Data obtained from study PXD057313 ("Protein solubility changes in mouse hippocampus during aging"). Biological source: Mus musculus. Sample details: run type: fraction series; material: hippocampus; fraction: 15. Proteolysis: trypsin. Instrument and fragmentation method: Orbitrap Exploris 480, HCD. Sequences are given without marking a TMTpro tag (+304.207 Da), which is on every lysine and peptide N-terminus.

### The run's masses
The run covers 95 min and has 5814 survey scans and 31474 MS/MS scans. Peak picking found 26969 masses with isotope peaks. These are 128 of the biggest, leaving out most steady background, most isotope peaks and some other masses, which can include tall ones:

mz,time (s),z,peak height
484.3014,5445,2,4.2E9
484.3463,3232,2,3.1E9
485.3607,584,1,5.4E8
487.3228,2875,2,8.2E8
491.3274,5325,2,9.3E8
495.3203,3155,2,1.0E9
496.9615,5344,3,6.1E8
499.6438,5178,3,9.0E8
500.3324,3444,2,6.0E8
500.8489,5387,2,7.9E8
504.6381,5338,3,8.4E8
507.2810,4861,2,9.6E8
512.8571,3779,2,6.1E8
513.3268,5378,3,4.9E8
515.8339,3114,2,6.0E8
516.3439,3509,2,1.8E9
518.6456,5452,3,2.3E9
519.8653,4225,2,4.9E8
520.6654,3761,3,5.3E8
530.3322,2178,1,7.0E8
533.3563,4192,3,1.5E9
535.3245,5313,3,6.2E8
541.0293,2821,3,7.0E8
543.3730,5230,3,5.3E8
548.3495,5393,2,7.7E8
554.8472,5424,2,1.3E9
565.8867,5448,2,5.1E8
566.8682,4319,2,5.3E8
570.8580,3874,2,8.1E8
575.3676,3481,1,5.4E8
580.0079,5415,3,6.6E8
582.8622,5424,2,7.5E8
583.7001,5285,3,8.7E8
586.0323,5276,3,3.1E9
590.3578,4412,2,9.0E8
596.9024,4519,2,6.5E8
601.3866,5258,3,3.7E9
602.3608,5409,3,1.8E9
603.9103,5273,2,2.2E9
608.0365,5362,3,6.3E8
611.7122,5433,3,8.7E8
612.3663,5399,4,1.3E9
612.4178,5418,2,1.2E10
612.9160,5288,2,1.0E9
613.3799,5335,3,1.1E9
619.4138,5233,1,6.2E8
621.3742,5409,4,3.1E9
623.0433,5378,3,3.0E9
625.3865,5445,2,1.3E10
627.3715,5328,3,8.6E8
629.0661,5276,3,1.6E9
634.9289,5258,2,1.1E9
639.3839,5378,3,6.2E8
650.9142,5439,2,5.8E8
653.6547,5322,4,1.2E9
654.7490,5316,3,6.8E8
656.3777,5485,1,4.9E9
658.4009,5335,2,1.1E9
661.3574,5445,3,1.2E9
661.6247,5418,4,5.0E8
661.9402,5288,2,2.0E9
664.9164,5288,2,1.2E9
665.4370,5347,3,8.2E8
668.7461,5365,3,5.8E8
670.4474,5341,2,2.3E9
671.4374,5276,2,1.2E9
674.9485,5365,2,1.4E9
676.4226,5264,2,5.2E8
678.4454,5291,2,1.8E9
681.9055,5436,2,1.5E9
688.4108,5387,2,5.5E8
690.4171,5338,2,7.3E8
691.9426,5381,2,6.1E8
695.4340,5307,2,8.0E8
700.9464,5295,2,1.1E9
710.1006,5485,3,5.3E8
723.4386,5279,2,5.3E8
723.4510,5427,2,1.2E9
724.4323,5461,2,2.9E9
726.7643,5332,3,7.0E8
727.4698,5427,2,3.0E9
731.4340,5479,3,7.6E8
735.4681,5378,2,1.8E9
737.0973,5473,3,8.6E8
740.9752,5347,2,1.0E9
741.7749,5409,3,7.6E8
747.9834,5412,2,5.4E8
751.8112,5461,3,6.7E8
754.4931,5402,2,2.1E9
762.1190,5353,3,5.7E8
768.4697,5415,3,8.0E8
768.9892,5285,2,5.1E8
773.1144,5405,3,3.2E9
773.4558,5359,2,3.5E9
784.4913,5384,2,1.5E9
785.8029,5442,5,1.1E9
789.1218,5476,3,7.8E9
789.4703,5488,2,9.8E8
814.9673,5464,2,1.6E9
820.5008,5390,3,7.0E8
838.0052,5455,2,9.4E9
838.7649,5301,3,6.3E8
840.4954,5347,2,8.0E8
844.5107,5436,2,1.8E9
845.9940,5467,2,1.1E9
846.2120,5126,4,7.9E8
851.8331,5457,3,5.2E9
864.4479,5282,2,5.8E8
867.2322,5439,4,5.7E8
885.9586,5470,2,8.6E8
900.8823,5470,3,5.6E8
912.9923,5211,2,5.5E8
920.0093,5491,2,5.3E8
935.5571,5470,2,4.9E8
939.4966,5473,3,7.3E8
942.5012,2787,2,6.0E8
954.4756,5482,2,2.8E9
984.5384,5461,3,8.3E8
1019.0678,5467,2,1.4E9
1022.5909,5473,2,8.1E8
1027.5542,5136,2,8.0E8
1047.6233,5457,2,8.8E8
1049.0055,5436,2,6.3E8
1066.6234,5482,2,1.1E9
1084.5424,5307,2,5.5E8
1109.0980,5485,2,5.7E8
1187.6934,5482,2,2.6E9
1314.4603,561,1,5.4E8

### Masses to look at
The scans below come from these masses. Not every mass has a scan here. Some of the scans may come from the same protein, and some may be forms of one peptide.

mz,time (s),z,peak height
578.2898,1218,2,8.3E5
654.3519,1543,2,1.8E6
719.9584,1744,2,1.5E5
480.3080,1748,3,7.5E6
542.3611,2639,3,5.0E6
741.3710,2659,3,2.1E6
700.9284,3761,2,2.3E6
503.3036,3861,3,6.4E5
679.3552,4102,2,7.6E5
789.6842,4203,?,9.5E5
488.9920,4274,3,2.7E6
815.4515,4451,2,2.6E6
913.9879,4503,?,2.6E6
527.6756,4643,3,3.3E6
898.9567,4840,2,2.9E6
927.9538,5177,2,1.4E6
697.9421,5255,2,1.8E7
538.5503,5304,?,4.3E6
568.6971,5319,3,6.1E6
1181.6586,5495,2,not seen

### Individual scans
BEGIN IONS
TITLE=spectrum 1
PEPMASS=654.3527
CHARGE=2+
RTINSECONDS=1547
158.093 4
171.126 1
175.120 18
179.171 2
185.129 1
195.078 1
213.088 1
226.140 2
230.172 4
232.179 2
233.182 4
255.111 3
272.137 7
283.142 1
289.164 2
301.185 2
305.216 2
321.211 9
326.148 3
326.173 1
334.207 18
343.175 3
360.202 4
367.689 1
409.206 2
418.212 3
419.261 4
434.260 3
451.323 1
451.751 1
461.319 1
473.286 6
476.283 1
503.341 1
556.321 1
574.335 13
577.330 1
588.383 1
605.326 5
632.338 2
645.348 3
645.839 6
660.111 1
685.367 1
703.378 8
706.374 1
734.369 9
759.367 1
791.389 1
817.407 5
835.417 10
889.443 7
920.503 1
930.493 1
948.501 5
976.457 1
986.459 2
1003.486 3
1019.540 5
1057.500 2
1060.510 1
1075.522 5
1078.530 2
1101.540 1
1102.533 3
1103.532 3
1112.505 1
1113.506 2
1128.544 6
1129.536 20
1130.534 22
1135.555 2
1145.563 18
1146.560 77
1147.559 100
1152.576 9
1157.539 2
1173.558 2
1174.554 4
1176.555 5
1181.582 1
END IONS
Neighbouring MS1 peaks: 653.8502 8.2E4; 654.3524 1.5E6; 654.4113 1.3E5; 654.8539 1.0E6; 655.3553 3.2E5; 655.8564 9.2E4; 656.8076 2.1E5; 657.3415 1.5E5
Best hit: NGEETLANR
Confidence: very strong
Ion assignments: y1-NH3 = 158.093 | y1 = 175.120 | y2-NH3 = 272.137 | y2 = 289.164 | cleaved tag = 305.216 | y3-NH3 = 343.175 | y3 = 360.202 | b1 = 419.261 | y4 = 473.286 | b2 = 476.283 | y5-H2O = 556.321 | y5 = 574.335 | a3 = 577.330 | b3 = 605.326 | parent-H2O²⁺ = 645.348 | parent-NH3²⁺ = 645.839 | y6-H2O = 685.367 | y6 = 703.378 | a4 = 706.374 | b4 = 734.369 | b5-H2O = 817.407 | b5 = 835.417 | y8 = 889.443 | a6 = 920.503 | b6-H2O = 930.493 | b6 = 948.501 | b7 = 1019.540

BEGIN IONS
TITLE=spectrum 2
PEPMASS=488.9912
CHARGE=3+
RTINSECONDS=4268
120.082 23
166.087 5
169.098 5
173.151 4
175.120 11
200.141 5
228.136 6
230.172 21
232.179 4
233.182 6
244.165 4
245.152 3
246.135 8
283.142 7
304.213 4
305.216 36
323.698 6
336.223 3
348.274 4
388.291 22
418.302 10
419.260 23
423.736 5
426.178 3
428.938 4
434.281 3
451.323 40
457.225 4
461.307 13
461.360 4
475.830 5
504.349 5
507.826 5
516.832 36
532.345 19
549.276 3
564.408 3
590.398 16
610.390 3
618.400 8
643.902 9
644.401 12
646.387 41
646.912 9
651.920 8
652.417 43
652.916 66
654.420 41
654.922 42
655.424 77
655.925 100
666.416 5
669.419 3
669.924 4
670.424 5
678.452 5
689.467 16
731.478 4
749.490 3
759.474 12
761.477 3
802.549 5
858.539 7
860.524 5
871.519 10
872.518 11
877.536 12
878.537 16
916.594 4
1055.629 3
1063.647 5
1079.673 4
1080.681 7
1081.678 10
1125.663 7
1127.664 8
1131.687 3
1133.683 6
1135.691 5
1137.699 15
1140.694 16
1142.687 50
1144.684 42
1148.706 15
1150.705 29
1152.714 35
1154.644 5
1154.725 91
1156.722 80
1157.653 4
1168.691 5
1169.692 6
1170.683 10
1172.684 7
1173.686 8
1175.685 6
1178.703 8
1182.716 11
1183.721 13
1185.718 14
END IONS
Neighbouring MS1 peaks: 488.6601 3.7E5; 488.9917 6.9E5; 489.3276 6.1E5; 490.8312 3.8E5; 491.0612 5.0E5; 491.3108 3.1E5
Best hit: NINIVRK
Confidence: strong
Ion assignments: y2²⁺ = 304.213 | cleaved tag = 305.216 | b1 = 419.260 | y1 = 451.323 | a2 = 504.349 | b6²⁺ = 507.826 | b2 = 532.345 | y2-NH3 = 590.398 | b3 = 646.387 | y3-NH3 = 689.467 | a4 = 731.478 | b4 = 759.474 | y4-NH3 = 802.549 | b5 = 858.539 | y5-NH3 = 916.594

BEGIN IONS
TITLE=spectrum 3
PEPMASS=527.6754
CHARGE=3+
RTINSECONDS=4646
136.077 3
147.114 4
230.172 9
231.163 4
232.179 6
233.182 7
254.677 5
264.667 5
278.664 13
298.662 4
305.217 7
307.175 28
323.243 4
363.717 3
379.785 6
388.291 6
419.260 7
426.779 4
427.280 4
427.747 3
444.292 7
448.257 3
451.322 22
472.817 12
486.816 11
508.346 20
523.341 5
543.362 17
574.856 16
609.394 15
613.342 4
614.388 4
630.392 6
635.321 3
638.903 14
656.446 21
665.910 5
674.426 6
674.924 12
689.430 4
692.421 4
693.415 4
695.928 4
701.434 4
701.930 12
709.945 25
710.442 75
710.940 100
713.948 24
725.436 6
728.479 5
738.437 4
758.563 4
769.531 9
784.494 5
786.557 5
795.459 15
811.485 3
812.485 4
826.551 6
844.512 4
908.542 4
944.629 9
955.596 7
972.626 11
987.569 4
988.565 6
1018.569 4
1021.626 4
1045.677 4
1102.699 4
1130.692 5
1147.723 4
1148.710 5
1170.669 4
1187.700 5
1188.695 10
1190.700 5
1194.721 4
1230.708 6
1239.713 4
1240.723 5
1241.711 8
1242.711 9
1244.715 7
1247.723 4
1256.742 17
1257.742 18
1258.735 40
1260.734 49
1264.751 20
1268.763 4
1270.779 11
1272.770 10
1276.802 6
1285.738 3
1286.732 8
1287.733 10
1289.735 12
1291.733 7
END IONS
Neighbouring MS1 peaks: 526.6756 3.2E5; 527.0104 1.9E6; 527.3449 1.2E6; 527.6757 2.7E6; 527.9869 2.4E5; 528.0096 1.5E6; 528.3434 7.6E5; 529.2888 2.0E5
Best hit: RVLLGETGK
Confidence: very strong
Ion assignments: b1²⁺ = 231.163 | y2²⁺ = 254.677 | cleaved tag = 305.217 | y1 = 451.322 | b6²⁺ = 486.816 | y2 = 508.346 | b2-NH3 = 543.362 | y3 = 609.394 | b3-NH3 = 656.446 | y4 = 738.437 | a4 = 758.563 | b4-NH3 = 769.531 | b4 = 786.557 | y5 = 795.459 | b5-NH3 = 826.551 | y6 = 908.542 | a6 = 944.629 | b6-NH3 = 955.596 | b6 = 972.626 | y7 = 1021.626 | a8 = 1102.699 | b8 = 1130.692

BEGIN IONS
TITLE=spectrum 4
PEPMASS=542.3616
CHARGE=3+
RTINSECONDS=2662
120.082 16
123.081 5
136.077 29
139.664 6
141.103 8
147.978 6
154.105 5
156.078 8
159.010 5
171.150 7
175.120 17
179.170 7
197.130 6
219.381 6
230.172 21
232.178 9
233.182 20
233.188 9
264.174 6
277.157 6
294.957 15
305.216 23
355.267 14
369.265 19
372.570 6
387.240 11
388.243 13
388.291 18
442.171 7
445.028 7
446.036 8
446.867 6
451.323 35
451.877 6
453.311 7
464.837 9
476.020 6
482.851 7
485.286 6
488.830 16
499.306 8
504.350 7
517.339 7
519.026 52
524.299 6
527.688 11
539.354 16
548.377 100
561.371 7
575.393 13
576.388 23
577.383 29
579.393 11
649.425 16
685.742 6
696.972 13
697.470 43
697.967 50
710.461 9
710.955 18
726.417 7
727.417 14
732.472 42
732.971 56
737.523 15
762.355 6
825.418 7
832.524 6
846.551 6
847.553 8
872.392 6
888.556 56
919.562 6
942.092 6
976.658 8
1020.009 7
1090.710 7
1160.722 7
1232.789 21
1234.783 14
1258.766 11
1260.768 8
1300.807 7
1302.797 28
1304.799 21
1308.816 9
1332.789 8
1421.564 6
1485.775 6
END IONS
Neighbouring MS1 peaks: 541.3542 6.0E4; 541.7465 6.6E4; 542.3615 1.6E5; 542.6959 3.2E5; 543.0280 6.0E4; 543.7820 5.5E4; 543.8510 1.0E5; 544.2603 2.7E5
Best hit: KPAATPK
Confidence: very strong
Ion assignments: cleaved tag = 305.216 | b1²⁺ = 369.265 | y1 = 451.323 | b3²⁺ = 453.311 | b4²⁺ = 488.830 | b5²⁺ = 539.354 | y2 = 548.377 | y3 = 649.425 | b1 = 737.523 | y6 = 888.556 | b4 = 976.658

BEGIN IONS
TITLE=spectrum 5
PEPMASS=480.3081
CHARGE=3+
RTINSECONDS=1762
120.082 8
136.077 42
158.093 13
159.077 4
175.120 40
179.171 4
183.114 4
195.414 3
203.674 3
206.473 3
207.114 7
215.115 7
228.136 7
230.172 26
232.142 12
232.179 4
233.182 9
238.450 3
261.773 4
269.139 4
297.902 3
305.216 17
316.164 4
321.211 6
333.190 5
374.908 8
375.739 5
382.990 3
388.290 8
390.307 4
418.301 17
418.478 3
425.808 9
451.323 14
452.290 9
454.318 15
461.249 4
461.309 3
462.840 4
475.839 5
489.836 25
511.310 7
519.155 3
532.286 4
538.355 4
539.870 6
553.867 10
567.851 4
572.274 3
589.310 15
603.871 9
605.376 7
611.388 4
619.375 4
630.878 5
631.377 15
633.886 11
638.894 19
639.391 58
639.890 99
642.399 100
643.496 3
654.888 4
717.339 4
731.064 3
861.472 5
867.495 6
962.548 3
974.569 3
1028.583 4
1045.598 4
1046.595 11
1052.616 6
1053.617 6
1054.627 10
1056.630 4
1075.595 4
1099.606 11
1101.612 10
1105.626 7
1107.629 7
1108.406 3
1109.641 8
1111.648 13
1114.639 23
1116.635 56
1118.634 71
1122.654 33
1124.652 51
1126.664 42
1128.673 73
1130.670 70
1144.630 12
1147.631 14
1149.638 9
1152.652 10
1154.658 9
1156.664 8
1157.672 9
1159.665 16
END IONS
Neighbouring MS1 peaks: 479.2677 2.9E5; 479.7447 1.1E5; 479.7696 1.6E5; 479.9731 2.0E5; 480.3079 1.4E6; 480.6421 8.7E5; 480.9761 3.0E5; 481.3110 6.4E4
Best hit: LKGAQTGR
Confidence: strong
Ion assignments: y1-NH3 = 158.093 | y1 = 175.120 | y2-NH3 = 215.115 | y2 = 232.142 | cleaved tag = 305.216 | y3-NH3 = 316.164 | y3 = 333.190 | a1 = 390.307 | b1 = 418.301 | b2²⁺ = 425.808 | b3²⁺ = 454.318 | y4 = 461.249 | b4²⁺ = 489.836 | y7²⁺ = 511.310 | y5 = 532.286 | b5²⁺ = 553.867 | y6 = 589.310

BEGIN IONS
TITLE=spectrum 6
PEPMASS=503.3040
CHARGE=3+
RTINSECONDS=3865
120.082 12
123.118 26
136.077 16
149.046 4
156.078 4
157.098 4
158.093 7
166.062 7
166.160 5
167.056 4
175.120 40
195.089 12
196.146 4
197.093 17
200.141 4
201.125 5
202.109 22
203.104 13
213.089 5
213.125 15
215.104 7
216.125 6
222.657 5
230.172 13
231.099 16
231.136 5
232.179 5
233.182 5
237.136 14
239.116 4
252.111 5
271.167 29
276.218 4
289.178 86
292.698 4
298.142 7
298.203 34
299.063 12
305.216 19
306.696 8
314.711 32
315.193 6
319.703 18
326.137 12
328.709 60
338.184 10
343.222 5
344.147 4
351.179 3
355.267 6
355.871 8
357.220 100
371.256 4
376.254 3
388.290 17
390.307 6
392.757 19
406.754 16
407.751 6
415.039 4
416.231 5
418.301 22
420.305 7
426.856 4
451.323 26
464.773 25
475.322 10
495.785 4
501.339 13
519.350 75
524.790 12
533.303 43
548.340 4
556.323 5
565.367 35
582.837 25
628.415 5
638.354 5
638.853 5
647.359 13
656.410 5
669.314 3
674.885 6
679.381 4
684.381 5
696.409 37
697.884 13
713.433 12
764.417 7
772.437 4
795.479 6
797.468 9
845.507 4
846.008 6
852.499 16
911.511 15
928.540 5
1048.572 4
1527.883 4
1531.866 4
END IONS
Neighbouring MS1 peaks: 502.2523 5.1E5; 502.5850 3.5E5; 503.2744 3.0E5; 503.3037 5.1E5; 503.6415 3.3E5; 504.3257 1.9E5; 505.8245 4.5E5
Best hit: LTHGVMNK
Confidence: very strong
Ion assignments: cleaved tag = 305.216 | b3-H2O²⁺ = 319.703 | b3²⁺ = 328.709 | b4²⁺ = 357.220 | a1 = 390.307 | b5²⁺ = 406.754 | b1 = 418.301 | y1 = 451.323 | b2-H2O = 501.339 | b2 = 519.350 | y2-NH3 = 548.340 | y2 = 565.367 | a3 = 628.415 | b3 = 656.410 | y3-NH3 = 679.381 | y3 = 696.409 | b4 = 713.433 | y4 = 795.479 | y5 = 852.499

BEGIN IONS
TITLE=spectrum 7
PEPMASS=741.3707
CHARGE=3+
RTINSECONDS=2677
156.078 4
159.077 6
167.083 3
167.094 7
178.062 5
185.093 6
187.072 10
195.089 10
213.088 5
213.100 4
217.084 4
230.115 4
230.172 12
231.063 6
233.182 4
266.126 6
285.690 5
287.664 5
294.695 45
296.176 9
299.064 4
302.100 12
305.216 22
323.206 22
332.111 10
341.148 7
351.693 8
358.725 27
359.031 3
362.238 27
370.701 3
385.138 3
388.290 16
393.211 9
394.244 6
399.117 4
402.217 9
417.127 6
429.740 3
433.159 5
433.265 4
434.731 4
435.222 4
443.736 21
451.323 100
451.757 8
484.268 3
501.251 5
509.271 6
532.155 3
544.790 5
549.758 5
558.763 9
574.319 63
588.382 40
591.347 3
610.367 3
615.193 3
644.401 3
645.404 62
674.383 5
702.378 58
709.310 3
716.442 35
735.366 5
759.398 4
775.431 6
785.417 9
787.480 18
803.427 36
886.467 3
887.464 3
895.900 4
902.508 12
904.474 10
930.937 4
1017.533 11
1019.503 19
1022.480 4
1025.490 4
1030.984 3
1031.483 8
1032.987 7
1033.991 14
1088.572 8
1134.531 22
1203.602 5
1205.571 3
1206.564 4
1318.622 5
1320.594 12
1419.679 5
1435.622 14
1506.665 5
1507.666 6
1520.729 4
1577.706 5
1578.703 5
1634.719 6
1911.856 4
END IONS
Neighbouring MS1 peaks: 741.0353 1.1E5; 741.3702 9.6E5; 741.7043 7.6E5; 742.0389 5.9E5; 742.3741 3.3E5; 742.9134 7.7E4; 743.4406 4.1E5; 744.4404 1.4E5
Best hit: GPDQTTDDADDAAGHK
Confidence: very strong
Ion assignments: int DA-CO = 159.077 | int GH-CO = 167.094 | int PD-CO = 185.093 | int DA = 187.072 | int GH = 195.089 | int PD = 213.088 | int TD = 217.084 | int QT = 230.115 | int DD = 231.063 | int AGH = 266.126 | y2²⁺ = 294.695 | int DDA = 302.100 | cleaved tag = 305.216 | y3²⁺ = 323.206 | int TDD = 332.111 | int PDQ = 341.148 | y4²⁺ = 358.725 | b1 = 362.238 | y5²⁺ = 394.244 | int DDAD = 417.127 | int TTDD = 433.159 | y1 = 451.323 | y6²⁺ = 451.757 | y7²⁺ = 509.271 | y8²⁺ = 544.790 | b3 = 574.319 | y2 = 588.382 | y3 = 645.404 | a4 = 674.383 | b4 = 702.378 | y4 = 716.442 | parent-H2O³⁺ = 735.366 | a5 = 775.431 | b5-H2O = 785.417 | y5 = 787.480 | b5 = 803.427 | b6-H2O = 886.467 | b6-H2O 13C = 887.464 | y6 = 902.508 | b6 = 904.474 | y15²⁺ = 930.937 | y7 = 1017.533 | b7 = 1019.503 | y8 = 1088.572 | b8 = 1134.531 | y9 = 1203.602 | b9 = 1205.571 | b9 13C = 1206.564 | y10 = 1318.622 | b10 = 1320.594 | y11 = 1419.679 | b11 = 1435.622 | b12 = 1506.665 | b12 13C = 1507.666 | y12 = 1520.729 | b13 = 1577.706 | b13 13C = 1578.703 | b14 = 1634.719

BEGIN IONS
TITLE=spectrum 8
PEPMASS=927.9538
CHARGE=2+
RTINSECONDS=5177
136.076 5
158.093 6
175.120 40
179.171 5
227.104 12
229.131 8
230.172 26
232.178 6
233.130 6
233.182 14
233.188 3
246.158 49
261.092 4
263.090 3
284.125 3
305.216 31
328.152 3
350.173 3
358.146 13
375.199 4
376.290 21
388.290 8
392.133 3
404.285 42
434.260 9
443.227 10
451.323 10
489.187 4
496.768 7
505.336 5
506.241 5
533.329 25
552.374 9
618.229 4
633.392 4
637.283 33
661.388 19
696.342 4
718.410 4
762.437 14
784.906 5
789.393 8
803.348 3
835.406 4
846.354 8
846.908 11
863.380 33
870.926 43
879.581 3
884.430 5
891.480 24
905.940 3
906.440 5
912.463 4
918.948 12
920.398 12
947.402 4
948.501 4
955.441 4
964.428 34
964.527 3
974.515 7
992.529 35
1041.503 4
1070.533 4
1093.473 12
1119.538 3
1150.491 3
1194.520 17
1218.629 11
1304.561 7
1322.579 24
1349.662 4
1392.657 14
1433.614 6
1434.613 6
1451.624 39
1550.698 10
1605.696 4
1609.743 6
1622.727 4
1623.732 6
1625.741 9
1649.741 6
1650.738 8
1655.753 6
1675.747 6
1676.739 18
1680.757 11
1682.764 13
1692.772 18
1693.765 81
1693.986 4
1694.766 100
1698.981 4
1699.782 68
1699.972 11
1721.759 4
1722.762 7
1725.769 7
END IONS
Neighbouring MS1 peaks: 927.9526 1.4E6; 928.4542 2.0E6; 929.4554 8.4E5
Best hit: VEQTETPEMMEAR
Confidence: very strong
Ion assignments: y1-NH3 = 158.093 | y1 = 175.120 | int PE = 227.104 | y2-NH3 = 229.131 | y2 = 246.158 | int EM = 261.092 | int MM = 263.090 | cleaved tag = 305.216 | int ETP = 328.152 | int PEM = 358.146 | y3 = 375.199 | a1 = 376.290 | int EMM = 392.133 | b1 = 404.285 | int PEMM = 489.187 | a2 = 505.336 | y4 = 506.241 | b2 = 533.329 | int PEMME = 618.229 | a3 = 633.392 | y5 = 637.283 | b3 = 661.388 | b4 = 762.437 | y7-NH3 = 846.354 | y7 = 863.380 | b5 = 891.480 | parent-H2O²⁺ = 918.948 | y8-NH3 = 947.402 | y8 = 964.428 | a6 = 964.527 | b6-H2O = 974.515 | b6 = 992.529 | y9 = 1093.473 | y10 = 1194.520 | b8 = 1218.629 | y11-H2O = 1304.561 | y11 = 1322.579 | b9 = 1349.662 | y12-H2O = 1433.614 | y12-H2O 13C = 1434.613 | y12 = 1451.624 | b11 = 1609.743

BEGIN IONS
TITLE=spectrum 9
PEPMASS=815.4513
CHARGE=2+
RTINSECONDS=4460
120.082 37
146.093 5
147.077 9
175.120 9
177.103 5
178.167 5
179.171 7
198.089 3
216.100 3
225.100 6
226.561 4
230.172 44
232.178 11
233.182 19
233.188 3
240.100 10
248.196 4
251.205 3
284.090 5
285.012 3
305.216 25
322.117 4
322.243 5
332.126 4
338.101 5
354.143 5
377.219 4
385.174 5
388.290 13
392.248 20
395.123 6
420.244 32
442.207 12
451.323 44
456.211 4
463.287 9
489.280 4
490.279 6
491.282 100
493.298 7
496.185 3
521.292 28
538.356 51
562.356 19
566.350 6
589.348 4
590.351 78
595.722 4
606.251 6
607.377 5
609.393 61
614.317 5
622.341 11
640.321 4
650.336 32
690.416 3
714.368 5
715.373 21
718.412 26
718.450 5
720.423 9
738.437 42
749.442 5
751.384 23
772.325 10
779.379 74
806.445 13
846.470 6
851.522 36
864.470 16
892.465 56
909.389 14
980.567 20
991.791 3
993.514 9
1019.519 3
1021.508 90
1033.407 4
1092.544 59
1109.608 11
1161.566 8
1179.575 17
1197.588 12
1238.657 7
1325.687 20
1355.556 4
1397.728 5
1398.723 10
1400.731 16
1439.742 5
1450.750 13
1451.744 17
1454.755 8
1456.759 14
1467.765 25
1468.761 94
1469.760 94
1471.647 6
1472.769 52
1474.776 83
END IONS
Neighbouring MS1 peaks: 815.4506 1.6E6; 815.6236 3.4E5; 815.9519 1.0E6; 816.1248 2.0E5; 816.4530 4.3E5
Best hit: SEEELEASK
Confidence: very strong
Ion assignments: cleaved tag = 305.216 | b1 = 392.248 | y1 = 451.323 | a2 = 493.298 | b2 = 521.292 | y2 = 538.356 | y3 = 609.393 | a3 = 622.341 | b3 = 650.336 | y4-H2O = 720.423 | y4 = 738.437 | a4 = 751.384 | b4 = 779.379 | parent-H2O²⁺ = 806.445 | y5 = 851.522 | a5 = 864.470 | b5 = 892.465 | y6 = 980.567 | a6 = 993.514 | b6 = 1021.508 | b7 = 1092.544 | y7 = 1109.608 | b8-H2O = 1161.566 | b8 = 1179.575 | y8 = 1238.657

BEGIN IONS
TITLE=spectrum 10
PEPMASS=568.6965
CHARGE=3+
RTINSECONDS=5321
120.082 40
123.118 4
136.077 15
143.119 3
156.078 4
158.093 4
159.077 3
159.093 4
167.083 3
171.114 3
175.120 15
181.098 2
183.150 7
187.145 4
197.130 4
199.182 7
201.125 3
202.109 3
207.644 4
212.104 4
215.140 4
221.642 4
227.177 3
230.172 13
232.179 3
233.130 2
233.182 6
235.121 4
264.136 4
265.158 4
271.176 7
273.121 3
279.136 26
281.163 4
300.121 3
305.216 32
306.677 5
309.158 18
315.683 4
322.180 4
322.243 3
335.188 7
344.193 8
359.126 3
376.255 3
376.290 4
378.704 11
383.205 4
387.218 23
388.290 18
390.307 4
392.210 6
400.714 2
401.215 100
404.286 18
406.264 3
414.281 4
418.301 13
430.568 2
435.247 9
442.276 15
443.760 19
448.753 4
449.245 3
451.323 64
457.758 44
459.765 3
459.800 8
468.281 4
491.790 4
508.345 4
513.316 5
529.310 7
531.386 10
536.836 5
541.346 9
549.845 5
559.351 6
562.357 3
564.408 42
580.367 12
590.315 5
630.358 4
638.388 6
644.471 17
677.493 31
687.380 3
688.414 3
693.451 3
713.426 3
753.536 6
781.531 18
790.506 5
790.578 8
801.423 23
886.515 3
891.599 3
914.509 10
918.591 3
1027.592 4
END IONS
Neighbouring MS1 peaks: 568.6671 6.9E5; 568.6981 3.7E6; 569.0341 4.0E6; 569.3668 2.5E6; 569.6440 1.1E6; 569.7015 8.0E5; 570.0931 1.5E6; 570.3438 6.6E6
Best hit: HSTGNLIILK
Confidence: very strong
Ion assignments: int TG = 159.077 | int LI-CO = 199.182 | b1²⁺ = 221.642 | int LI = 227.177 | b2²⁺ = 265.158 | int TGN = 273.121 | cleaved tag = 305.216 | b3-H2O²⁺ = 306.677 | b3²⁺ = 315.683 | b4-H2O²⁺ = 335.188 | b4²⁺ = 344.193 | b5-H2O²⁺ = 392.210 | b5²⁺ = 401.215 | a1 = 414.281 | b1 = 442.276 | b6-H2O²⁺ = 448.753 | b6-NH3²⁺ = 449.245 | y1 = 451.323 | b6²⁺ = 457.758 | b2 = 529.310 | y2 = 564.408 | b3 = 630.358 | y3 = 677.493 | b4 = 687.380 | y4 = 790.578 | b5 = 801.423 | a6 = 886.515 | b6 = 914.509 | b7 = 1027.592

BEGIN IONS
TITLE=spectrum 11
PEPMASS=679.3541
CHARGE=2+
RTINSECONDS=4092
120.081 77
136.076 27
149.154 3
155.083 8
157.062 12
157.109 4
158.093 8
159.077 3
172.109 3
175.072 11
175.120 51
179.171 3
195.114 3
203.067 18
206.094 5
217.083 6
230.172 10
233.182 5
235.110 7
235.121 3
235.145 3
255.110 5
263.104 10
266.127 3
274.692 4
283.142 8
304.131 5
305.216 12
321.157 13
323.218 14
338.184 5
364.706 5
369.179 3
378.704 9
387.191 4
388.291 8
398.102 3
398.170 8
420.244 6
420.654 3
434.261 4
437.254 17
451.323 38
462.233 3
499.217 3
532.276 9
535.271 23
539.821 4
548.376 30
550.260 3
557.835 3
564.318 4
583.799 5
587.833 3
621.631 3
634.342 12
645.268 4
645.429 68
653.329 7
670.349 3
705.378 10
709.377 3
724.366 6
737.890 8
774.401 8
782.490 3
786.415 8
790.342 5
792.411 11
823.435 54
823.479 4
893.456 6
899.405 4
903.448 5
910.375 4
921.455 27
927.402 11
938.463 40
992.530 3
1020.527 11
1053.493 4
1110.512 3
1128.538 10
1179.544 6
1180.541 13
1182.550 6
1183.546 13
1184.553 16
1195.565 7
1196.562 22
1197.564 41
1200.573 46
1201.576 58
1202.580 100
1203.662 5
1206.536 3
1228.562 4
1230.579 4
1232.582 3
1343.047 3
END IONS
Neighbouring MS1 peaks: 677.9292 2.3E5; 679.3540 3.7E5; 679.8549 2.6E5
Best hit: DDVASEVYR
Confidence: very strong
Ion assignments: immonium Y = 136.076 | y1-H2O = 157.109 | y1-NH3 = 158.093 | y1 = 175.120 | cleaved tag = 305.216 | y2-NH3 = 321.157 | y2 = 338.184 | int VASE = 387.191 | b1 = 420.244 | y3 = 437.254 | b2 = 535.271 | b3 = 634.342 | y5 = 653.329 | parent-H2O²⁺ = 670.349 | b4 = 705.378 | y6 = 724.366 | b5-H2O = 774.401 | b5 = 792.411 | y7 = 823.435 | a6 = 893.456 | b6-H2O = 903.448 | b6 = 921.455 | y8 = 938.463 | a7 = 992.530 | b7 = 1020.527

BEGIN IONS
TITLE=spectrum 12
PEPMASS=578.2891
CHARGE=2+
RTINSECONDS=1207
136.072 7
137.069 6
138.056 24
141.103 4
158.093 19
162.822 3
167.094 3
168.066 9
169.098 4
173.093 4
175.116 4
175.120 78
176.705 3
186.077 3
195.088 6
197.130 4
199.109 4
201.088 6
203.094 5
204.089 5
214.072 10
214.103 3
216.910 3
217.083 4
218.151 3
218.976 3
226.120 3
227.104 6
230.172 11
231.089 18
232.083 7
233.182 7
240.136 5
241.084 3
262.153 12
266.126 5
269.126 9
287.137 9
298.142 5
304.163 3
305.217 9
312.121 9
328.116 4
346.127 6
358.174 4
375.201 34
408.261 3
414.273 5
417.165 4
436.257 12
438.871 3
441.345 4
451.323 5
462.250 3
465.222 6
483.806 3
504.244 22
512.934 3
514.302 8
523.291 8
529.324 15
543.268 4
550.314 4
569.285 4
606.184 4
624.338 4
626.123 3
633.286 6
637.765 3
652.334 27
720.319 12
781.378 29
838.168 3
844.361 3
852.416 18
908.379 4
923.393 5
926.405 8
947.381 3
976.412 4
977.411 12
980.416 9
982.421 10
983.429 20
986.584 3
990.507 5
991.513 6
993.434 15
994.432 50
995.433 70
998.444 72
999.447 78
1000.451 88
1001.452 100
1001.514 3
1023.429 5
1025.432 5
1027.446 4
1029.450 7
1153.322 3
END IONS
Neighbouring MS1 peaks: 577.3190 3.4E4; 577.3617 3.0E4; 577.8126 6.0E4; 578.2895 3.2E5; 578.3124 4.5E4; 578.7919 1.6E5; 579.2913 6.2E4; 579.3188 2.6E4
Best hit: MSEEAER
Confidence: very strong
Ion assignments: y1-NH3 = 158.093 | y1 = 175.120 | y2-NH3 = 287.137 | y2 = 304.163 | cleaved tag = 305.217 | int SEE-H2O = 328.116 | int SEE = 346.127 | y3-NH3 = 358.174 | y3 = 375.201 | a1 = 408.261 | int SEEA = 417.165 | b1 = 436.257 | y4 = 504.244 | b2 = 523.291 | parent-H2O²⁺ = 569.285 | a3 = 624.338 | y5 = 633.286 | b3 = 652.334 | y6 = 720.319 | b4 = 781.378 | b5 = 852.416

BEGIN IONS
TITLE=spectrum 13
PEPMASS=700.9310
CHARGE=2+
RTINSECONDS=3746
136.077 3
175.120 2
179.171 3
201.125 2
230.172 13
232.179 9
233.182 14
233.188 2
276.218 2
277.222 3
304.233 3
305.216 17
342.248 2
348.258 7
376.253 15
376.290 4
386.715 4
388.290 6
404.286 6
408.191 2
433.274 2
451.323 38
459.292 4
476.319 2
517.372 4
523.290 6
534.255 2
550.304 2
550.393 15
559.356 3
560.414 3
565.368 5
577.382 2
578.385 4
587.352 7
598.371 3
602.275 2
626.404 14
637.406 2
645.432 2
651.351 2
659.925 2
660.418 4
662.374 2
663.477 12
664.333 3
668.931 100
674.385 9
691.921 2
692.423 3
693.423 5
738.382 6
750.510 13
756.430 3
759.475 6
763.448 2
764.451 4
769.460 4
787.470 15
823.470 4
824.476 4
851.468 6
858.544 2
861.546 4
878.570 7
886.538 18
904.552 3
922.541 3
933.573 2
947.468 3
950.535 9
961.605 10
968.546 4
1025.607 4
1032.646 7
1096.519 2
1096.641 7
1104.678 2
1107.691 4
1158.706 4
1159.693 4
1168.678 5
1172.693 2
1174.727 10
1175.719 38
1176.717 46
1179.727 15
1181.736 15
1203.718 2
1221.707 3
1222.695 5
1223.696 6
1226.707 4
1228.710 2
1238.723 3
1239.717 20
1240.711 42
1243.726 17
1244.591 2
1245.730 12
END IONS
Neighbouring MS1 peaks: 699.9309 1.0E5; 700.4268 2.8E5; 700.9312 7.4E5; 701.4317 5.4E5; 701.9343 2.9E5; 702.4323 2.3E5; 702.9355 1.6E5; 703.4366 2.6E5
Best hit: AM[+15.9949]QSLVK
Confidence: very strong
Ion assignments: cleaved tag = 305.216 | a1 = 348.258 | b1 = 376.253 | y1 = 451.323 | b2-CH4SO = 459.292 | b2 = 523.290 | y2 = 550.393 | b3-CH4SO = 587.352 | b3 = 651.351 | y3 = 663.477 | parent-CH4SO²⁺ = 668.931 | b4-CH4SO = 674.385 | parent-H2O²⁺ = 691.921 | parent-NH3²⁺ = 692.423 | b4 = 738.382 | y4 = 750.510 | b5-CH4SO = 787.470 | a5 = 823.470 | a5 13C = 824.476 | b5 = 851.468 | y5-NH3 = 861.546 | y5 = 878.570 | b6-CH4SO = 886.538 | a6 = 922.541 | b6 = 950.535 | y6-CH4SO = 961.605 | y6 = 1025.607

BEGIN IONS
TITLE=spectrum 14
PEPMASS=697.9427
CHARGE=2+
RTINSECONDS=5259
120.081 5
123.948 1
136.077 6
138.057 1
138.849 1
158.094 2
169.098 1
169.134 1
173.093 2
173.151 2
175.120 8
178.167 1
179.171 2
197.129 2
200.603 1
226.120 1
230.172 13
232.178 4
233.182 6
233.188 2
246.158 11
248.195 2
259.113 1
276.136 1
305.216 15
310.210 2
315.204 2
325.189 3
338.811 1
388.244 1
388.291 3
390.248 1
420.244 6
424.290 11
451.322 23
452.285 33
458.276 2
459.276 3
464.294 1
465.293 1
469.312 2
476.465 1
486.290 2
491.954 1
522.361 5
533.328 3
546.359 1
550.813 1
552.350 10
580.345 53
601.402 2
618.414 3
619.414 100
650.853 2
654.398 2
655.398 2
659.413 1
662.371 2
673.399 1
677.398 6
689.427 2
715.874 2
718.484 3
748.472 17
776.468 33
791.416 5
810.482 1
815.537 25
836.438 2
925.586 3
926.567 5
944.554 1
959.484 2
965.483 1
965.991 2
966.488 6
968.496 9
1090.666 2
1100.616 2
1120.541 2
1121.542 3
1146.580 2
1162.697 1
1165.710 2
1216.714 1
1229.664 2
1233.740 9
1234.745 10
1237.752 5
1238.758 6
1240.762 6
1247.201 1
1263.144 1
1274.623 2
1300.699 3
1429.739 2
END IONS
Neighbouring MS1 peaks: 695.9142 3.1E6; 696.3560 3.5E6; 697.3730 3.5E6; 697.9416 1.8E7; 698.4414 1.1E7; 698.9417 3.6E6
Best hit: FQPVPAK
Confidence: very strong
Ion assignments: immonium F = 120.081 | int PA = 169.098 | int PV-CO = 169.134 | int PV = 197.129 | int QP = 226.120 | cleaved tag = 305.216 | int QPV = 325.189 | a1 = 424.290 | y1 = 451.322 | b1 = 452.285 | y2 = 522.361 | a2 = 552.350 | b2 = 580.345 | y3-H2O = 601.402 | y3 = 619.414 | b3 = 677.398 | parent-NH3²⁺ = 689.427 | y4 = 718.484 | a4 = 748.472 | b4 = 776.468 | y5 = 815.537 | y6-NH3 = 926.567 | b6 = 944.554

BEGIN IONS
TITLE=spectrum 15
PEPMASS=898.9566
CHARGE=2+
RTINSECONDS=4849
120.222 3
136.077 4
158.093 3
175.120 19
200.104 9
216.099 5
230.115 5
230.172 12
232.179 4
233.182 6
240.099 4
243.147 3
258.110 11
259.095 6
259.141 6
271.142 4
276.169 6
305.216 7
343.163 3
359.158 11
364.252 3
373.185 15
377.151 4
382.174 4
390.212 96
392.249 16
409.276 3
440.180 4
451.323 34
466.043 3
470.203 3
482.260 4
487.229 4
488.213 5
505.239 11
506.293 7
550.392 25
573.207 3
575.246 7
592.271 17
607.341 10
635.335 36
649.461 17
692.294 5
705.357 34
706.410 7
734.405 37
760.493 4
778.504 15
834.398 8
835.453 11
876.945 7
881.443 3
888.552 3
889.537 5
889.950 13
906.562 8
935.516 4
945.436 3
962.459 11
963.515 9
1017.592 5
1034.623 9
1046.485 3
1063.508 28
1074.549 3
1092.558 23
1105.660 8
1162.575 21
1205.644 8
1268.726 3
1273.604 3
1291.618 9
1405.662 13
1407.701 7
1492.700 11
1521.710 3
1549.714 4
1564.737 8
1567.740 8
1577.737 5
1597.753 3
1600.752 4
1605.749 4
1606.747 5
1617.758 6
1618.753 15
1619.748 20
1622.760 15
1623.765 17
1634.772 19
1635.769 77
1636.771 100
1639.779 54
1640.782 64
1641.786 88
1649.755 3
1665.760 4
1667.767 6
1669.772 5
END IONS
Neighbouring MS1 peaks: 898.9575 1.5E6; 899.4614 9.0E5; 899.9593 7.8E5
Best hit: SNEVTQEISDNTR
Confidence: very strong
Ion assignments: y1-NH3 = 158.093 | y1 = 175.120 | y2-NH3 = 259.141 | y2 = 276.169 | cleaved tag = 305.216 | int NEV = 343.163 | int TQE = 359.158 | a1 = 364.252 | y3-NH3 = 373.185 | y3 = 390.212 | b1 = 392.249 | y4-H2O = 487.229 | y4-NH3 = 488.213 | y4 = 505.239 | b2 = 506.293 | y5-NH3 = 575.246 | y5 = 592.271 | a3 = 607.341 | b3 = 635.335 | y6 = 705.357 | a4 = 706.410 | b4 = 734.405 | y7 = 834.398 | b5 = 835.453 | parent-H2O²⁺ = 889.950 | a6 = 935.516 | y8-NH3 = 945.436 | y8 = 962.459 | b6 = 963.515 | y9-NH3 = 1046.485 | y9 = 1063.508 | b7-H2O = 1074.549 | b7 = 1092.558 | y10 = 1162.575 | b8 = 1205.644 | y11-H2O = 1273.604 | y11 = 1291.618 | y12 = 1405.662 | b10 = 1407.701

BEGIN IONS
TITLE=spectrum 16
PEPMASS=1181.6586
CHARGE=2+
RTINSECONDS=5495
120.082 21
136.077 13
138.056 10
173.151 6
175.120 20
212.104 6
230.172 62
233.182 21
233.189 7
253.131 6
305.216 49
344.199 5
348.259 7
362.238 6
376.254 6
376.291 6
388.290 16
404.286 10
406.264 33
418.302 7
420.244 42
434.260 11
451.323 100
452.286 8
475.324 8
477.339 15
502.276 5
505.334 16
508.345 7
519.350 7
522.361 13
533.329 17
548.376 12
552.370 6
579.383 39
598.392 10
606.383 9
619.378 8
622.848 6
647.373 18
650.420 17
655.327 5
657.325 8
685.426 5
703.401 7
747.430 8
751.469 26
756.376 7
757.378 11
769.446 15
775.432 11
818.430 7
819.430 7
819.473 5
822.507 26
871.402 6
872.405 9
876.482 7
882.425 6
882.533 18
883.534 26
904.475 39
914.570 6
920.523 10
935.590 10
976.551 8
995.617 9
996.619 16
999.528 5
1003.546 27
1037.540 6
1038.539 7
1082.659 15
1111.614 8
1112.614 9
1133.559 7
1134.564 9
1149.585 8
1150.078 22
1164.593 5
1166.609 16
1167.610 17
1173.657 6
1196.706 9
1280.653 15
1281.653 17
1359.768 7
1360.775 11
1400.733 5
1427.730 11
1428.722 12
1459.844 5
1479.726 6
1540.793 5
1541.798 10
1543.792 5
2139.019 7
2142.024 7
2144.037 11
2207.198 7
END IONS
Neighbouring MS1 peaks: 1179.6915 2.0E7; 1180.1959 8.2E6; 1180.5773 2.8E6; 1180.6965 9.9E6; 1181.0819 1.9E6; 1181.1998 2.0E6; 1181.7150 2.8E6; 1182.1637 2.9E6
Best hit: DINQEVYNFLATAGAK
Confidence: very strong
Ion assignments: immonium F = 120.082 | immonium Y = 136.077 | cleaved tag = 305.216 | b1 = 420.244 | y1 = 451.323 | a2 = 505.334 | y2 = 522.361 | b2 = 533.329 | y3 = 579.383 | a3 = 619.378 | b3 = 647.373 | y4 = 650.420 | y5 = 751.469 | b4 = 775.432 | y6 = 822.507 | a5 = 876.482 | b5 = 904.475 | y7 = 935.590 | b6 = 1003.546 | y8 = 1082.659 | b7-NH3 = 1149.585 | b7 = 1166.609 | b7 13C = 1167.610 | y9 = 1196.706 | b8 = 1280.653 | b8 13C = 1281.653 | y10 = 1359.768 | y10 13C = 1360.775 | b9 = 1427.730 | b9 13C = 1428.722

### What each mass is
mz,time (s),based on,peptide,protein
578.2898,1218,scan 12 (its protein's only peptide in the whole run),MSEEAER,Fam177a1 (rests on one peptide)
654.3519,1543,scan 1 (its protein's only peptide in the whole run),NGEETLANR,Gpc5 (rests on one peptide)
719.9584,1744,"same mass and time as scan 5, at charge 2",LKGAQTGR,Atp6v1d
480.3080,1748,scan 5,LKGAQTGR,Atp6v1d
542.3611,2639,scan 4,KPAATPK,H1-0
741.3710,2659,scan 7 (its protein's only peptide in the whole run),GPDQTTDDADDAAGHK,Rptor (rests on one peptide)
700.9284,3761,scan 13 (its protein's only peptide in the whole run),AM[+15.9949]QSLVK,Chmp3 (rests on one peptide)
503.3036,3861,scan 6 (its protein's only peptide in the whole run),LTHGVMNK,Setd2 (rests on one peptide)
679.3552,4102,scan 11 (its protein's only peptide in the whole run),DDVASEVYR,Pigs (rests on one peptide)
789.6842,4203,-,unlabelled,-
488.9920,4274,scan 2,NINIVRK,Aco2
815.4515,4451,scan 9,SEEELEASK,Mical3
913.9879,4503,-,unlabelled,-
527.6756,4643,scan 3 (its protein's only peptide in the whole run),RVLLGETGK,Rps11 (rests on one peptide)
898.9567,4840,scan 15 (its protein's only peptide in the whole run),SNEVTQEISDNTR,Map4k3 (rests on one peptide)
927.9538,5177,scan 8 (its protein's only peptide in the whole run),VEQTETPEMMEAR,Msh6 (rests on one peptide)
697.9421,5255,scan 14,FQPVPAK,Mical3
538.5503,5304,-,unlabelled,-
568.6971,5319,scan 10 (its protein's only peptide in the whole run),HSTGNLIILK,Pcdhac2 (rests on one peptide)
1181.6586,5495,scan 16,DINQEVYNFLATAGAK,Aco2

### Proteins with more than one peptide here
- Scans 2 and 16: 2 peptides of Aconitate hydratase, mitochondrial (Aco2, Q99KI0). These scans cover residues 51-57 and 145-160 of its 780 residues.
- Scans 9 and 14: 2 peptides of [F-actin]-monooxygenase MICAL3 (Mical3, Q8CJ19). These scans cover residues 977-985 and 1280-1286 of its 1993 residues.